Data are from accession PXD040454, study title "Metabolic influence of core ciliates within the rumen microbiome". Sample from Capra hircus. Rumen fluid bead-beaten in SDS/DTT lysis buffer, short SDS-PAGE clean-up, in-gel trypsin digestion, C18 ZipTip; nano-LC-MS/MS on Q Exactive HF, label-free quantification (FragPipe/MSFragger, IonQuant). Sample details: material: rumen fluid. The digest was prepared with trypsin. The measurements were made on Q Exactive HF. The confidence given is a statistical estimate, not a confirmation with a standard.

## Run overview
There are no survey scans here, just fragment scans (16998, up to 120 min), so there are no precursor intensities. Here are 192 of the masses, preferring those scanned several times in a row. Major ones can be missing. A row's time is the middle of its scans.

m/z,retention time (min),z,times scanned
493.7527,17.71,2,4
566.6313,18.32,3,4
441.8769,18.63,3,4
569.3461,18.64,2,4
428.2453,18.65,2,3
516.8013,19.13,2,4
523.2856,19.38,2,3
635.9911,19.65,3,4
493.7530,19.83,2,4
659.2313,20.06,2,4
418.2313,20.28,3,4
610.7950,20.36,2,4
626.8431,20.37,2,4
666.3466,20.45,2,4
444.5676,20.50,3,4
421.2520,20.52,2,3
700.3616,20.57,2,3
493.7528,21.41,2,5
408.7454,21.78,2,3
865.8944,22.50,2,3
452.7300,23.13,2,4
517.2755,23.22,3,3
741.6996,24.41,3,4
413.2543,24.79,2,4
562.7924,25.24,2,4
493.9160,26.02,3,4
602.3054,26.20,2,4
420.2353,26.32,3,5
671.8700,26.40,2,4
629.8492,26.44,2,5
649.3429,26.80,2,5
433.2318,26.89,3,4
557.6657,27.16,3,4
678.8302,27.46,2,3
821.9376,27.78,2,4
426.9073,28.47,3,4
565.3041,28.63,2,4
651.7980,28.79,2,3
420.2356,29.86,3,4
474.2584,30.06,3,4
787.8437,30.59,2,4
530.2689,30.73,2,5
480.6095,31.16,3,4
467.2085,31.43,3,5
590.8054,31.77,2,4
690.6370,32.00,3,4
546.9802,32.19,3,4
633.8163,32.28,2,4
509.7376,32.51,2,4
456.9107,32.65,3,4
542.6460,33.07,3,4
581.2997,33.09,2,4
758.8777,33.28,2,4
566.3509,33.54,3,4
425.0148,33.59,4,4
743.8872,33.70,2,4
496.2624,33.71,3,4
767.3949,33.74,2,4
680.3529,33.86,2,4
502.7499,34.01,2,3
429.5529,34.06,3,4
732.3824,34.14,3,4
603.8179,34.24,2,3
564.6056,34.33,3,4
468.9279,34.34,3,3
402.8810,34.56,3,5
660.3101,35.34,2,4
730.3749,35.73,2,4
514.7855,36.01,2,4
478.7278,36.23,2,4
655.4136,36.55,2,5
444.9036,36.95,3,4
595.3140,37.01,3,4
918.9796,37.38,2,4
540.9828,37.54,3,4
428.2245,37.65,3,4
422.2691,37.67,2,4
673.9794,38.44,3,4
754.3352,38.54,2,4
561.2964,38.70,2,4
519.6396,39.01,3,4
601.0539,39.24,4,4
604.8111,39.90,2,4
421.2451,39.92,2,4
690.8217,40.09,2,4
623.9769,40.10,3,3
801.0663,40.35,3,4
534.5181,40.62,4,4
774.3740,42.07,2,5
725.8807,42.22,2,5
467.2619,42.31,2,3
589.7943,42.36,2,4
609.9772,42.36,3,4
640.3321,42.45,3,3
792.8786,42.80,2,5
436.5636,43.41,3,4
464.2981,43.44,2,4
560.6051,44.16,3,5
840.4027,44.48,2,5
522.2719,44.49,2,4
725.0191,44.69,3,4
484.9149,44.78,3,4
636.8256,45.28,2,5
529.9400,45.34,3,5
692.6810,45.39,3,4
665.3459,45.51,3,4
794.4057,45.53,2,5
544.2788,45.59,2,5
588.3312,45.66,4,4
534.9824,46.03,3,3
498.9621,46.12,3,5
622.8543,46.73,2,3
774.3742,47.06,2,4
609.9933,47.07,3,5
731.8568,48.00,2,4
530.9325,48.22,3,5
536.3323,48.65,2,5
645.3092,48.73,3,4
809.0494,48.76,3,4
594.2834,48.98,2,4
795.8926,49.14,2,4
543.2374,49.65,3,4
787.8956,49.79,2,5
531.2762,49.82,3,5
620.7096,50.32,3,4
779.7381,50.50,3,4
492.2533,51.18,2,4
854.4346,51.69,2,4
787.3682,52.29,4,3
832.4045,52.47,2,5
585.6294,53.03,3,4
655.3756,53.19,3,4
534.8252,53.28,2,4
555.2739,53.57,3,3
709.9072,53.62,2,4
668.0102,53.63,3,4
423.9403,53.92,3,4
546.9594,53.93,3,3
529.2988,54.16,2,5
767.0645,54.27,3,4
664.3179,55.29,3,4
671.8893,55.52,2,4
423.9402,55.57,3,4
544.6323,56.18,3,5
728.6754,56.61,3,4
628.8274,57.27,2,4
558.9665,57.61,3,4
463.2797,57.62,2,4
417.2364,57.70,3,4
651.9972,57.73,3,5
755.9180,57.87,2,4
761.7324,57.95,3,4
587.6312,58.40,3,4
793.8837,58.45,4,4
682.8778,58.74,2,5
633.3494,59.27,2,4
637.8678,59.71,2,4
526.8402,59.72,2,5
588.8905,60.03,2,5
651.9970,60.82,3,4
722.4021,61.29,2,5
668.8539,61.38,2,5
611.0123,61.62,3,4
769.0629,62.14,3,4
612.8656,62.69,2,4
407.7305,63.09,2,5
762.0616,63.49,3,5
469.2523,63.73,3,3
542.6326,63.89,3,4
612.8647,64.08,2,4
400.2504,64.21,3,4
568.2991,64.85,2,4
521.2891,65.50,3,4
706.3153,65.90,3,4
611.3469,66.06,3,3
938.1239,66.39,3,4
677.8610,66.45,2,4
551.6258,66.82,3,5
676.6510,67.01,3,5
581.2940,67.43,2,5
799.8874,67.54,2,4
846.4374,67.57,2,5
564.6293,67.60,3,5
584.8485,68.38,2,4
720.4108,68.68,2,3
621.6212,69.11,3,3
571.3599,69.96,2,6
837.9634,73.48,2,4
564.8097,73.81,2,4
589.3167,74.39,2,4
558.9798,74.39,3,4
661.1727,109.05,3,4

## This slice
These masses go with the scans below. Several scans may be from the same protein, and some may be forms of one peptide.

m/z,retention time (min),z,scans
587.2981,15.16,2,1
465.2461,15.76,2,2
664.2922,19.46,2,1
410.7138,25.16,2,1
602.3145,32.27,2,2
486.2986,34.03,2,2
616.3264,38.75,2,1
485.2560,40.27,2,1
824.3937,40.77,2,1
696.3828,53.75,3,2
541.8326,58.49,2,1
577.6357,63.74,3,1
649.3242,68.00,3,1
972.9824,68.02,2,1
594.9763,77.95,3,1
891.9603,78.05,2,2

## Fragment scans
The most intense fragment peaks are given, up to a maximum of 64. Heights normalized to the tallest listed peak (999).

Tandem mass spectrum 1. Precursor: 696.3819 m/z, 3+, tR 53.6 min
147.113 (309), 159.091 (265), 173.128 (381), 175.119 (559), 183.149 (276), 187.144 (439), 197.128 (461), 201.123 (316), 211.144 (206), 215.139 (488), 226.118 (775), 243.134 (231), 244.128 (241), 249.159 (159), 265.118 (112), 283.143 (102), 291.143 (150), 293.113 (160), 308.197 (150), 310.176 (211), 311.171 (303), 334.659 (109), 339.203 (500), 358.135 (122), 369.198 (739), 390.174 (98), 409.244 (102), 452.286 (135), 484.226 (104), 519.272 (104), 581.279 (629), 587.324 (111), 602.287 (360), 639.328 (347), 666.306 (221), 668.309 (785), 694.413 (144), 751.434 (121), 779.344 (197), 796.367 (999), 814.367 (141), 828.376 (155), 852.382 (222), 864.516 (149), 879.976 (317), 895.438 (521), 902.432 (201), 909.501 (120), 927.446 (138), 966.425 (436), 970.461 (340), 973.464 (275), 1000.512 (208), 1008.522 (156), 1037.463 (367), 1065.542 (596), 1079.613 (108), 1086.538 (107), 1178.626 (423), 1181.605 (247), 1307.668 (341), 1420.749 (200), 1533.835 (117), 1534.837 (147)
Identified fragments: y1 at 175.119 | a2 at 187.144 | b2-H2O at 197.128 | b2 at 215.139 | internal PQ at 226.118 | internal LE at 243.134 | y5 2+ at 291.143 | b3-H2O at 311.171 | y6 2+ at 334.659 | internal PQL at 339.203 | y3 at 369.198 | y7-NH3 2+ at 390.174 | internal PQLL at 452.286 | y4 at 484.226 | y5 at 581.279 | y6 at 668.309 | internal PQLLEL at 694.413 | y7-NH3 at 779.344 | y7 at 796.367 | y16 2+ at 879.976 | y8 at 895.438 | b8 at 909.501 | y9 at 1008.522 | y10 at 1065.542 | b10 at 1079.613 | y11 at 1178.626 | y12 at 1307.668 | y13 at 1420.749 | y14 at 1533.835 | y14 isotope at 1534.837
Match: ITNPQLLELGLVQSPDGHR
How sure: 99%
From: BPI fold-containing family A member 1 (A0A8C2QW09)

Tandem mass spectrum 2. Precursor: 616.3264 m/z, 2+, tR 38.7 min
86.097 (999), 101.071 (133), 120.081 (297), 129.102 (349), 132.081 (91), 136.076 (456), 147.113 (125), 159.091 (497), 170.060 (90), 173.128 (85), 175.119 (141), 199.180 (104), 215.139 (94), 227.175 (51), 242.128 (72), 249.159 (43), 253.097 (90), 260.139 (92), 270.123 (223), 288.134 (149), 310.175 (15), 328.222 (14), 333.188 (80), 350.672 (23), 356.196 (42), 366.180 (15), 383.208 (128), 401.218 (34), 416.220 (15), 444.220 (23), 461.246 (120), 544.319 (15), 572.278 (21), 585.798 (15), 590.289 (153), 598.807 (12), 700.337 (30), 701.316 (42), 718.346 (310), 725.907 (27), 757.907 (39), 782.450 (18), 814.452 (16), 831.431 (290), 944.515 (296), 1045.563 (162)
Identified fragments: imm. L/I at 86.097 | imm. Q at 101.071 | imm. W at 159.091 | y1 at 175.119 | internal LL-CO at 199.180 | internal TL at 215.139 | internal LL at 227.175 | a2 at 260.139 | b2-H2O at 270.123 | b2 at 288.134 | internal TLL at 328.222 | y3 at 333.188 | y6-H2O 2+ at 350.672 | b3-H2O at 383.208 | b3 at 401.218 | y7 2+ at 416.220 | y4-NH3 at 444.220 | y4 at 461.246 | y5-H2O at 572.278 | y5 at 590.289 | y6-H2O at 700.337 | y6-NH3 at 701.316 | y6 at 718.346 | y7 at 831.431 | y8 at 944.515 | y9 at 1045.563
Match: WTLLQEQGTR
How sure: 99%
From: IF rod domain-containing protein (LOC108635997, A0A452G2U2)

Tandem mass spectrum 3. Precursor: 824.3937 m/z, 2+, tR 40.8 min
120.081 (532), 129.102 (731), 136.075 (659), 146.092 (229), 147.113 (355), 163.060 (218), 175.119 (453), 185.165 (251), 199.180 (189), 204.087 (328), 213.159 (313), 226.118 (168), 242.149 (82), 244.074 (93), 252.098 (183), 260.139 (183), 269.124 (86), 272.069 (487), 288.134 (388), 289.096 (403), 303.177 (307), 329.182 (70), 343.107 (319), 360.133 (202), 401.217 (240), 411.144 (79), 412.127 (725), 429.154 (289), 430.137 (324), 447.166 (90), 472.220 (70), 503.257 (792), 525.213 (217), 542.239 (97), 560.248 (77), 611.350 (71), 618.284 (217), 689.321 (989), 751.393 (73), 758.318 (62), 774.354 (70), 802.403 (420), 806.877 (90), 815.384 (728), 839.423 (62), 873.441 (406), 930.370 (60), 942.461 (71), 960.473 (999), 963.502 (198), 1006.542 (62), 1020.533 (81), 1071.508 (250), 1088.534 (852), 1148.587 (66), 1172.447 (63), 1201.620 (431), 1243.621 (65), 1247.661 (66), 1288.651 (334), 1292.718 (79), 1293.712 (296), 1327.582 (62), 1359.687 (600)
Identified fragments: y1 at 175.119 | internal LQ at 242.149 | b2-NH3 at 272.069 | b2 at 289.096 | y2 at 303.177 | internal SLQ at 329.182 | b3-NH3 at 343.107 | b3 at 360.133 | b4-H2O at 429.154 | b4-NH3 at 430.137 | b4 at 447.166 | y4 at 503.257 | b5-H2O at 542.239 | b5 at 560.248 | y5 at 618.284 | y6 at 689.321 | b7-NH3 at 758.318 | y7 at 802.403 | precursor-H2O 2+ at 815.384 | y8 at 873.441 | y9-H2O at 942.461 | y9 at 960.473 | y10-NH3 at 1071.508 | y10 at 1088.534 | y11 at 1201.620 | y12 at 1288.651 | y13 at 1359.687
Match: QC(cam)ASLQSAIADAEQR
How sure: 99%
From: IF rod domain-containing protein (LOC108635997, A0A452G2U2)

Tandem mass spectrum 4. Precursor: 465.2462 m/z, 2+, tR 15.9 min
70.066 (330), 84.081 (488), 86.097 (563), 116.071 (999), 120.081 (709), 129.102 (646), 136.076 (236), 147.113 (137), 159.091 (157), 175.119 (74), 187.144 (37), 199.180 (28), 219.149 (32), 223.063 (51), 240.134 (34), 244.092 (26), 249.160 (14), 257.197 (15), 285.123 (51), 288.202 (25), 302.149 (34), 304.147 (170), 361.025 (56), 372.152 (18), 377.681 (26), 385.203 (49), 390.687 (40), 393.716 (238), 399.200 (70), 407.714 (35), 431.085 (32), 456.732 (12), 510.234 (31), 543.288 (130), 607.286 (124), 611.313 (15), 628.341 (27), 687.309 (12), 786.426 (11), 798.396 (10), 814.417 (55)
Identified fragments: imm. P at 70.066 | imm. K-NH3 at 84.081 | y1 at 116.071 | imm. W at 159.091 | b2 at 257.197 | y2 at 302.149 | internal QEN at 372.152 | b6-NH3 2+ at 399.200 | b6 2+ at 407.714 | precursor-NH3 2+ at 456.732 | b5-NH3 at 611.313 | b5 at 628.341 | a6 at 786.426 | b6 at 814.417
Match: KKQENWP
How sure: 75%
From: Carbonic anhydrase (CA6, A0A452DMT4), if the peptide is right

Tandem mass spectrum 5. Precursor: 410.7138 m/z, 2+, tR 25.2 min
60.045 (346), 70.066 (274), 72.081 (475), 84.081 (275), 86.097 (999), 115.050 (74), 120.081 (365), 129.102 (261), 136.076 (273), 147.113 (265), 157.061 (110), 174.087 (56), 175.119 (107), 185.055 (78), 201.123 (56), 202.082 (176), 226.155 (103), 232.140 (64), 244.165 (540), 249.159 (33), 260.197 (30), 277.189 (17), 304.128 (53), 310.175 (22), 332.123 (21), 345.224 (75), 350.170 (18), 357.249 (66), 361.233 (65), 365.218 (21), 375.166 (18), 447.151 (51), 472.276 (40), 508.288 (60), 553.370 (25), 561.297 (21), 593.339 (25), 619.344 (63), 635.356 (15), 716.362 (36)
Identified fragments: a1 at 60.045 | imm. P at 70.066 | imm. K-NH3 at 84.081 | imm. L/I at 86.097 | imm. F at 120.081 | y1-H2O at 129.102 | y1 at 147.113 | a2 at 174.087 | b2-NH3 at 185.055 | b2 at 202.082 | y2-H2O at 226.155 | y2 at 244.165 | y5 2+ at 310.175 | b3-NH3 at 332.123 | y3 at 357.249 | b4-NH3 at 447.151 | y4 at 472.276 | y5 at 619.344 | y6-NH3 at 716.362
Match: SNFDIPK
How sure: 99%
From: Lipocalin/cytosolic fatty-acid binding domain-containing protein (A0A8C2R164)

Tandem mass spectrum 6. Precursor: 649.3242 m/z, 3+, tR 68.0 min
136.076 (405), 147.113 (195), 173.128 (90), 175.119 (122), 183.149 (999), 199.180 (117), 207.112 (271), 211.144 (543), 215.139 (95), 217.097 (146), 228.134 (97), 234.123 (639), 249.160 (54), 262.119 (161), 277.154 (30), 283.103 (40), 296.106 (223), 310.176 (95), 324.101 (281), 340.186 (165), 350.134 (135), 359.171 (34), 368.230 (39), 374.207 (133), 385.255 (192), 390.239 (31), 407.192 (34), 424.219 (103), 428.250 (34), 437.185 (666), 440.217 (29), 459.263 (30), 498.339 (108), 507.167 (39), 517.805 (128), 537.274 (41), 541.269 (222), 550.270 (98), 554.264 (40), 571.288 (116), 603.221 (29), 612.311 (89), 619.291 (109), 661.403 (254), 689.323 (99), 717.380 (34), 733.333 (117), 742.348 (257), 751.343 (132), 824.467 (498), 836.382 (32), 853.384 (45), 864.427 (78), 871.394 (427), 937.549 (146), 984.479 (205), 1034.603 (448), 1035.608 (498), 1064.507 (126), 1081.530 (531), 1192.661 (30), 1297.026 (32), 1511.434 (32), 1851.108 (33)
Identified fragments: imm. Y at 136.076 | y1 at 147.113 | a2 at 296.106 | y2 at 310.176 | b2 at 324.101 | internal PIE at 340.186 | internal YLL at 390.239 | y3-NH3 at 407.192 | y3 at 424.219 | internal LLSN at 428.250 | b3 at 437.185 | y9 2+ at 541.269 | b4 at 550.270 | y4-NH3 at 554.264 | y4 at 571.288 | b5-H2O at 619.291 | b6-H2O at 733.333 | y6 at 742.348 | b6 at 751.343 | y7-H2O at 853.384 | b7 at 864.427 | y7 at 871.394 | y8 at 984.479 | y9-NH3 at 1064.507 | y9 at 1081.530
Match: C(cam)YLLSNIPIEGNFNYK with an M+1 precursor
How sure: 99%
From: Prolactin-induced protein (LOC102181752, A0A8C2NDA6)

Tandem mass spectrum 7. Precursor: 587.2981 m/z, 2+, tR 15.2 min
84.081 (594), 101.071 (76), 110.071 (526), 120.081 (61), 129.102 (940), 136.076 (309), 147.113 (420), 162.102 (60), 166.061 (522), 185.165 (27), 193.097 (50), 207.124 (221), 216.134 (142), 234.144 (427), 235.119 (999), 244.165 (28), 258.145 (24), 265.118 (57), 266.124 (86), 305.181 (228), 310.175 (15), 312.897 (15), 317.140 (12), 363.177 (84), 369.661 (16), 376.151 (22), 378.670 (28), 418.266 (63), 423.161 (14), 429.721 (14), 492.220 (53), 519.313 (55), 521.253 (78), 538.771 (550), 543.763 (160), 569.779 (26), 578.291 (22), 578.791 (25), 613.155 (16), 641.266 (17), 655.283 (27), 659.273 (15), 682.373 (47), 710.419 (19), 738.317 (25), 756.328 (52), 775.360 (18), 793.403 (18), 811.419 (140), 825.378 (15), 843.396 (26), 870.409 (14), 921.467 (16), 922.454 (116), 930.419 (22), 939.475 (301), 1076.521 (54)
Identified fragments: imm. K-NH3 at 84.081 | imm. Q at 101.071 | imm. H at 110.071 | y1-H2O at 129.102 | imm. Y at 136.076 | y1 at 147.113 | a2 at 207.124 | y2-H2O at 216.134 | y2 at 234.144 | b2 at 235.119 | internal YT at 265.118 | internal HQ at 266.124 | y3 at 305.181 | b3 at 363.177 | b6-H2O 2+ at 369.661 | b6 2+ at 378.670 | y4 at 418.266 | b4 at 492.220 | y5 at 519.313 | y9 2+ at 538.771 | precursor-H2O 2+ at 578.291 | precursor-H2O 2+ isotope at 578.791 | b5 at 655.283 | y6 at 682.373 | b6-H2O at 738.317 | b6 at 756.328 | y7-H2O at 793.403 | y7 at 811.419 | y8-H2O at 921.467 | y8 at 939.475
Match: PHQEYTLASK
How sure: 99%
From: Carbonic anhydrase (CA6, A0A452DMT4)

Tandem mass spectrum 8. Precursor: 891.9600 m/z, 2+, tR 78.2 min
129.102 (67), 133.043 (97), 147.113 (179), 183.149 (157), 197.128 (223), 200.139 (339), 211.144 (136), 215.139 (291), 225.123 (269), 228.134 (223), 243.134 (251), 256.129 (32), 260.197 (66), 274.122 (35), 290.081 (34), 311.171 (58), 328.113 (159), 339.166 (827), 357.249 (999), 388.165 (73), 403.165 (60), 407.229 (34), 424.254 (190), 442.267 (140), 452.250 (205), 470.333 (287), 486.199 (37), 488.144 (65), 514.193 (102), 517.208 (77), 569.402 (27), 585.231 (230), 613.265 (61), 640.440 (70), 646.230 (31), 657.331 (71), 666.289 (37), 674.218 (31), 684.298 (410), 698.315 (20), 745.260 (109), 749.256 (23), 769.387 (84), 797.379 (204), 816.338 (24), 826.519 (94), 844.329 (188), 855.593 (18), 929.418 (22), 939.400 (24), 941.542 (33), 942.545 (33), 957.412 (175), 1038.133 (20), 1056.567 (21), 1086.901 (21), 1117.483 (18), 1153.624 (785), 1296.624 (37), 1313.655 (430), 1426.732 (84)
Identified fragments: y1-H2O at 129.102 | imm. C(cam) at 133.043 | y1 at 147.113 | internal IP-CO at 183.149 | internal LN-CO at 200.139 | internal IP at 211.144 | a2 at 215.139 | b2-H2O at 225.123 | internal LN at 228.134 | b2 at 243.134 | y2 at 260.197 | internal IC(cam) at 274.122 | internal PDD at 328.113 | b3-H2O at 339.166 | y3 at 357.249 | internal NIC(cam) at 388.165 | b4-H2O at 452.250 | y4 at 470.333 | internal IC(cam)PD at 486.199 | internal C(cam)PDD at 488.144 | internal PDDW at 514.193 | y5 at 569.402 | internal PDDWA at 585.231 | b5-NH3 at 613.265 | y6 at 640.440 | y11 2+ at 657.331 | internal PDDWAV at 684.298 | y7 at 826.519 | y8 at 941.542 | y8 isotope at 942.545 | y9 at 1056.567 | y10 at 1153.624 | y11-NH3 at 1296.624 | y11 at 1313.655 | y12 at 1426.732
Match: ELNIC(cam)PDDWAVIPIK
How sure: 99%
From: Prolactin-induced protein (LOC102181752, A0A8C2NDA6)

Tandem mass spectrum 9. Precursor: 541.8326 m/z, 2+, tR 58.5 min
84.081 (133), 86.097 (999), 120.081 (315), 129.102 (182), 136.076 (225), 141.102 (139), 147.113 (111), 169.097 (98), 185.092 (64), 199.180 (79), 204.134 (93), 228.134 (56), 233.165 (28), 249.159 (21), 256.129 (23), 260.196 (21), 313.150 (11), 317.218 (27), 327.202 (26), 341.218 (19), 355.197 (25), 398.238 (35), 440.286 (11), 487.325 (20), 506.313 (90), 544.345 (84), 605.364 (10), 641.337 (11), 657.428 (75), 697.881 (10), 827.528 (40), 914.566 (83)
Identified fragments: imm. K-NH3 at 84.081 | imm. L/I at 86.097 | y1-H2O at 129.102 | a2 at 141.102 | y1 at 147.113 | b2 at 169.097 | internal PS at 185.092 | y2 at 204.134 | a3 at 228.134 | b3 at 256.129 | b4 at 313.150 | y3 at 317.218 | internal GLLG at 341.218 | internal PSGL at 355.197 | y5 at 487.325 | y11 2+ at 506.313 | y6 at 544.345 | y7 at 657.428 | y9 at 827.528 | y10 at 914.566
Match: APSGLLGGLLGK
How sure: 99%
From: BPI fold-containing family A member 1 (A0A8C2QW09)

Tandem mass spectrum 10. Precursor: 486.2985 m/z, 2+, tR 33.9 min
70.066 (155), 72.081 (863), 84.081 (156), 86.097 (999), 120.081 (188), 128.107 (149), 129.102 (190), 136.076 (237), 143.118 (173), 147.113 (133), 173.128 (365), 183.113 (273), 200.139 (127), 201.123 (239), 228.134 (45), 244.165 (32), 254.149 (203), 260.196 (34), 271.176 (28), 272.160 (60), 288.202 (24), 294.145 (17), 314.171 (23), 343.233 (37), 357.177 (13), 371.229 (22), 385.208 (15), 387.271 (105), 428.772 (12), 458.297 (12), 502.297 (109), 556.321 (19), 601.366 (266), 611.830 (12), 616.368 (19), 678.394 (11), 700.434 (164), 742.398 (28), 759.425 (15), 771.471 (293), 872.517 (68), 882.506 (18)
Identified fragments: imm. V at 72.081 | imm. L/I at 86.097 | a2 at 173.128 | b2-H2O at 183.113 | b2 at 201.123 | a3 at 244.165 | b3-H2O at 254.149 | y2-NH3 at 271.176 | b3 at 272.160 | y2 at 288.202 | internal VVD at 314.171 | a4 at 343.233 | b4 at 371.229 | internal AVVD at 385.208 | y3 at 387.271 | y4 at 502.297 | y5 at 601.366 | y6 at 700.434 | y7 at 771.471 | y8 at 872.517
Match: VTAVVDVIR
How sure: 99%
From: Prolactin-induced protein (LOC102181752, A0A8C2NDA6)

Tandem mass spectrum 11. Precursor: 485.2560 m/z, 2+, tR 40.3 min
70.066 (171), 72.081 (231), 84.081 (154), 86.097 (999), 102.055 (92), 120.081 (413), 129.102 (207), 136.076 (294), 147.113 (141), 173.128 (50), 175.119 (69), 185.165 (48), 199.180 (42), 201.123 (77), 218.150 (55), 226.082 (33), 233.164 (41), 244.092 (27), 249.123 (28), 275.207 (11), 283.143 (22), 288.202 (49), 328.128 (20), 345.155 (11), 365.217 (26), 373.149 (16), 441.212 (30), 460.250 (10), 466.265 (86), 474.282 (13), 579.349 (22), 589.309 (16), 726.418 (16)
Identified fragments: imm. K-NH3 at 84.081 | imm. L/I at 86.097 | a1 at 102.055 | imm. F at 120.081 | y1-H2O at 129.102 | y1 at 147.113 | y2-NH3 at 201.123 | y2 at 218.150 | b2-H2O at 226.082 | b2 at 244.092 | internal TF at 249.123 | y3 at 365.217 | b3-H2O at 373.149 | y4 at 466.265 | y5 at 579.349 | y6 at 726.418
Match: ENFITFAK
How sure: 99%
From: Lipocalin 2 (LCN2, A0A8C2RJI7)

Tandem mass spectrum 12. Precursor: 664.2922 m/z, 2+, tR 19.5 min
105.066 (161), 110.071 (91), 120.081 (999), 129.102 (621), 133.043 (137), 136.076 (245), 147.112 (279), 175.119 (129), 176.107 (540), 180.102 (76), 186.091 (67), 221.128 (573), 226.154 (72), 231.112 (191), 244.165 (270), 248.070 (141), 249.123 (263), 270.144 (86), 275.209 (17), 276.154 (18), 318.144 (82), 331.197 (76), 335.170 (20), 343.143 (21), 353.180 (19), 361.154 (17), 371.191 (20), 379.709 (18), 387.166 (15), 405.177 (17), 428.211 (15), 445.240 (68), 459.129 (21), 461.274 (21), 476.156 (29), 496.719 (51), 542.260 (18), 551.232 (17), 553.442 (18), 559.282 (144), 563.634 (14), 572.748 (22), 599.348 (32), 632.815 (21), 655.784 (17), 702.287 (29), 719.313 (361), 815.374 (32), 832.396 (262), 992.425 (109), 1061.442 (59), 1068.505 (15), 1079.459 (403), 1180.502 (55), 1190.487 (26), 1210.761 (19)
Identified fragments: imm. F at 120.081 | y1-H2O at 129.102 | imm. C(cam) at 133.043 | y1 at 147.112 | a2 at 221.128 | y2-H2O at 226.154 | b2-H2O at 231.112 | y2 at 244.165 | internal SC(cam) at 248.070 | b2 at 249.123 | b3-H2O at 318.144 | y3 at 331.197 | internal SC(cam)L-H2O at 343.143 | internal SC(cam)L at 361.154 | y4-NH3 at 428.211 | y4 at 445.240 | internal C(cam)NNS at 476.156 | y8 2+ at 496.719 | y5-NH3 at 542.260 | y5 at 559.282 | precursor-NH3 2+ at 655.784 | y6-NH3 at 702.287 | y6 at 719.313 | y7-NH3 at 815.374 | y7 at 832.396 | y8 at 992.425 | y9-H2O at 1061.442 | y9 at 1079.459 | y10 at 1180.502
Match: FTSC(cam)LC(cam)NNSPK
How sure: 99%
From: Prolactin-induced protein (LOC102181752, A0A8C2NDA6)

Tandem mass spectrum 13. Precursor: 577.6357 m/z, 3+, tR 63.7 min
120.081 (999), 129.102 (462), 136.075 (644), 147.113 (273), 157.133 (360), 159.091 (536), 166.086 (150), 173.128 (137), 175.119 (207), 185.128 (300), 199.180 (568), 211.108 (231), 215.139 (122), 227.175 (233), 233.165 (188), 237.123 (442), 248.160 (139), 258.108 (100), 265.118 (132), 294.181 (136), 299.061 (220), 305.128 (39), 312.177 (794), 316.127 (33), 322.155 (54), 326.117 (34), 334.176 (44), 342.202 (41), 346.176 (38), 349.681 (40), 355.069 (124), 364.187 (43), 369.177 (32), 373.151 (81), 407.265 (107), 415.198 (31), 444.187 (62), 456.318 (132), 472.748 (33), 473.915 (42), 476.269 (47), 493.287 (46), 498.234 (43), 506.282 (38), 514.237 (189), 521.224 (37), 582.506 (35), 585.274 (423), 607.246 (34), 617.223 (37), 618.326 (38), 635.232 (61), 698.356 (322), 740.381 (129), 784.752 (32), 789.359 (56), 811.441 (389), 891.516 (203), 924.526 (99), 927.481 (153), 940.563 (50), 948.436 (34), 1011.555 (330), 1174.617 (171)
Identified fragments: imm. Y at 136.075 | a2 at 157.133 | imm. W at 159.091 | y1 at 175.119 | b2 at 185.128 | internal IL-CO at 199.180 | internal IL at 227.175 | internal AGE at 258.108 | y2 at 312.177 | internal EW at 316.127 | internal YSI-H2O at 346.176 | y6 2+ at 349.681 | internal YSI at 364.187 | internal GEW at 373.151 | internal AGEW at 444.187 | y9 2+ at 506.282 | y4 at 514.237 | y5 at 585.274 | y6 at 698.356 | b7-H2O at 789.359 | y7 at 811.441 | y8 at 924.526 | y9 at 1011.555 | y10 at 1174.617
Match: IAGEWYSILLASDHR
How sure: 99%
From: Lipocalin/cytosolic fatty-acid binding domain-containing protein (A0A8C2R164)

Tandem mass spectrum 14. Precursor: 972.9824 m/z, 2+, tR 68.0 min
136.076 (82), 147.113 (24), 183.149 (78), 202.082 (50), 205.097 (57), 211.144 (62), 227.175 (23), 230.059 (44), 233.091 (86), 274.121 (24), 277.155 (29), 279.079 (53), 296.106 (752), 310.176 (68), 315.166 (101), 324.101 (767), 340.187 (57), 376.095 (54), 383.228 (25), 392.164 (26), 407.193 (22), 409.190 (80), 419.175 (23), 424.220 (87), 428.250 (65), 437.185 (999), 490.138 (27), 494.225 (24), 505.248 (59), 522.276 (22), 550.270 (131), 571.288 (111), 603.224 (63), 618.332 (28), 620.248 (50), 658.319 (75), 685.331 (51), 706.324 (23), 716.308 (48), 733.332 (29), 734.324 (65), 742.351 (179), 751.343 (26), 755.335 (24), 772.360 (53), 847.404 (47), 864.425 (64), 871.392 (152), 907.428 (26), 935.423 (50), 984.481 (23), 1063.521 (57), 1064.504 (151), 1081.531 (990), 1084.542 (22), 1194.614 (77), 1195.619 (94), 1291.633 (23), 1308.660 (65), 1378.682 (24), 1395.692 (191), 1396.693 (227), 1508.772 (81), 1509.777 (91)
Identified fragments: imm. Y at 136.076 | y1 at 147.113 | internal IP-CO at 183.149 | internal SN at 202.082 | internal IP at 211.144 | internal LL at 227.175 | internal YL at 277.155 | a2 at 296.106 | y2 at 310.176 | internal LSN at 315.166 | b2 at 324.101 | internal PIE at 340.187 | y3-NH3 at 407.193 | a3 at 409.190 | b3-H2O at 419.175 | y3 at 424.220 | internal LLSN at 428.250 | b3 at 437.185 | a4 at 522.276 | b4 at 550.270 | y4 at 571.288 | internal PIEGNF at 658.319 | y5 at 685.331 | b6-H2O at 733.332 | b6-NH3 at 734.324 | y6 at 742.351 | b6 at 751.343 | b7-NH3 at 847.404 | b7 at 864.425 | y7 at 871.392 | y8 at 984.481 | y9-H2O at 1063.521 | y9-NH3 at 1064.504 | y9 at 1081.531 | y10 at 1194.614 | y10 isotope at 1195.619 | y11-NH3 at 1291.633 | y11 at 1308.660 | y12 at 1395.692 | y12 isotope at 1396.693 | y13 at 1508.772 | y13 isotope at 1509.777
Match: C(cam)YLLSNIPIEGNFNYK
How sure: 99%
From: Prolactin-induced protein (LOC102181752, A0A8C2NDA6)

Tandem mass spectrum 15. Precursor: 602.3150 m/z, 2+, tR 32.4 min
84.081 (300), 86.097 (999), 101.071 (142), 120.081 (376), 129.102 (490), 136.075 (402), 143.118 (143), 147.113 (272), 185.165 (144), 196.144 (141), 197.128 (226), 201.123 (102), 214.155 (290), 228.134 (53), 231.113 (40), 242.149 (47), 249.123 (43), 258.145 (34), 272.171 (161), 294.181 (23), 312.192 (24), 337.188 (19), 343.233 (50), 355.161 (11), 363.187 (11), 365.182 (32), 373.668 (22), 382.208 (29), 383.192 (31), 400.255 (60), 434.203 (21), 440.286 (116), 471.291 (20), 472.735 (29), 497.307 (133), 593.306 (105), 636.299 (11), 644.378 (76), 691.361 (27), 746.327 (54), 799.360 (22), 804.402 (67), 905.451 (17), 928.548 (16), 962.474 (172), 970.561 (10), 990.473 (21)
Identified fragments: imm. K-NH3 at 84.081 | imm. L/I at 86.097 | a1 at 101.071 | imm. F at 120.081 | y1-H2O at 129.102 | y1 at 147.113 | internal PV at 197.128 | a2 at 214.155 | b2 at 242.149 | internal PPV at 294.181 | y3 at 343.233 | b4-H2O at 382.208 | b4-NH3 at 383.192 | y4 at 440.286 | y9-H2O 2+ at 472.735 | y5 at 497.307 | precursor-H2O 2+ at 593.306 | y6 at 644.378 | b7-H2O at 746.327 | y7 at 804.402 | y8 at 905.451 | y9 at 962.474
Match: QIGTC(cam)FGPPVK
How sure: 99%
From: Beta-defensin 1 (DEFB1, O97946)

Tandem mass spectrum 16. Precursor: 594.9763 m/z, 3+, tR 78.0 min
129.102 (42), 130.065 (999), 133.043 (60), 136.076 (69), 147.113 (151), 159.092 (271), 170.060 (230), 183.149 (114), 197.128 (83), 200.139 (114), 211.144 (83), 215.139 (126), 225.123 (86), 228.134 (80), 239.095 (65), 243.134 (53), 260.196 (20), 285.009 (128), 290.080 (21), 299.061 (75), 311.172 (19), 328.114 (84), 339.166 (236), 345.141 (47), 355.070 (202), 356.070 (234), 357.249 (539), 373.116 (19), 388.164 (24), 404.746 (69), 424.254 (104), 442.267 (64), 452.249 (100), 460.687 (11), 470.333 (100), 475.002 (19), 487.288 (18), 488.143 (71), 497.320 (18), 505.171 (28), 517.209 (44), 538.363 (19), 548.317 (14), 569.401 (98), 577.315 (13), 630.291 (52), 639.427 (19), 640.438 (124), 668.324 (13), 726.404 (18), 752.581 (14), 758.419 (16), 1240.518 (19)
Same neutral mass as scan 8, at another charge and at about the same time. Shared peaks include that scan's b2, y1, y2, y3, y4, y5 and y6.
Identified fragments: y1-H2O at 129.102 | imm. C(cam) at 133.043 | y1 at 147.113 | imm. W at 159.092 | a2 at 215.139 | b2-H2O at 225.123 | b2 at 243.134 | y2 at 260.196 | internal PDD at 328.114 | b3-H2O at 339.166 | y3 at 357.249 | internal C(cam)PD at 373.116 | internal NIC(cam) at 388.164 | b4-H2O at 452.249 | y4 at 470.333 | internal C(cam)PDD at 488.143 | y5 at 569.401 | y10 2+ at 577.315 | b5 at 630.291 | y6 at 640.438
Match: ELNIC(cam)PDDWAVIPIK
How sure: 99%
From: Prolactin-induced protein (LOC102181752, A0A8C2NDA6)

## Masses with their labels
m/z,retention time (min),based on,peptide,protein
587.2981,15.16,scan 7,PHQEYTLASK,CA6
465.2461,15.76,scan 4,KKQENWP (uncertain),"CA6, if the peptide is right"
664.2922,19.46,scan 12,FTSC(cam)LC(cam)NNSPK,Prolactin-induced protein (A0A8C2NDA6)
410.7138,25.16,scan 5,SNFDIPK,Lipocalin/cytosolic fatty-acid binding domain-containing protein (A0A8C2R164)
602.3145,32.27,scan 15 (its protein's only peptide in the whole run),QIGTC(cam)FGPPVK,DEFB1 (rests on one peptide)
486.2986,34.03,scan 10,VTAVVDVIR,Prolactin-induced protein (A0A8C2NDA6)
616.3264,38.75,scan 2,WTLLQEQGTR,IF rod domain-containing protein (A0A452G2U2)
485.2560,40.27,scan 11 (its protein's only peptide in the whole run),ENFITFAK,LCN2 (rests on one peptide)
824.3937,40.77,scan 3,QC(cam)ASLQSAIADAEQR,IF rod domain-containing protein (A0A452G2U2)
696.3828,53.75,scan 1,ITNPQLLELGLVQSPDGHR,BPI fold-containing family A member 1 (A0A8C2QW09)
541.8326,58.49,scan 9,APSGLLGGLLGK,BPI fold-containing family A member 1 (A0A8C2QW09)
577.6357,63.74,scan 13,IAGEWYSILLASDHR,Lipocalin/cytosolic fatty-acid binding domain-containing protein (A0A8C2R164)
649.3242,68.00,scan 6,C(cam)YLLSNIPIEGNFNYK with an M+1 precursor,Prolactin-induced protein (A0A8C2NDA6)
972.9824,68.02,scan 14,C(cam)YLLSNIPIEGNFNYK,Prolactin-induced protein (A0A8C2NDA6)
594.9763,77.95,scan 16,ELNIC(cam)PDDWAVIPIK,Prolactin-induced protein (A0A8C2NDA6)
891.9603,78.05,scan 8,ELNIC(cam)PDDWAVIPIK,Prolactin-induced protein (A0A8C2NDA6)

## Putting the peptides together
- Scans 1 and 9: 2 peptides of BPI fold-containing family A member 1 (A0A8C2QW09). These scans cover residues 83-94 and 110-128 of its 255 residues.
- Scans 2 and 3: 2 peptides of IF rod domain-containing protein (LOC108635997, A0A452G2U2). These scans cover residues 195-204 and 401-415 of its 560 residues.
- Scans 5 and 13: 2 peptides of Lipocalin/cytosolic fatty-acid binding domain-containing protein (A0A8C2R164). These scans cover residues 25-46 of its 105 residues.
- Scans 6, 8, 10, 12, 14 and 16: 4 peptides of Prolactin-induced protein (LOC102181752, A0A8C2NDA6). These scans cover residues 79-105 and 119-142 of its 153 residues.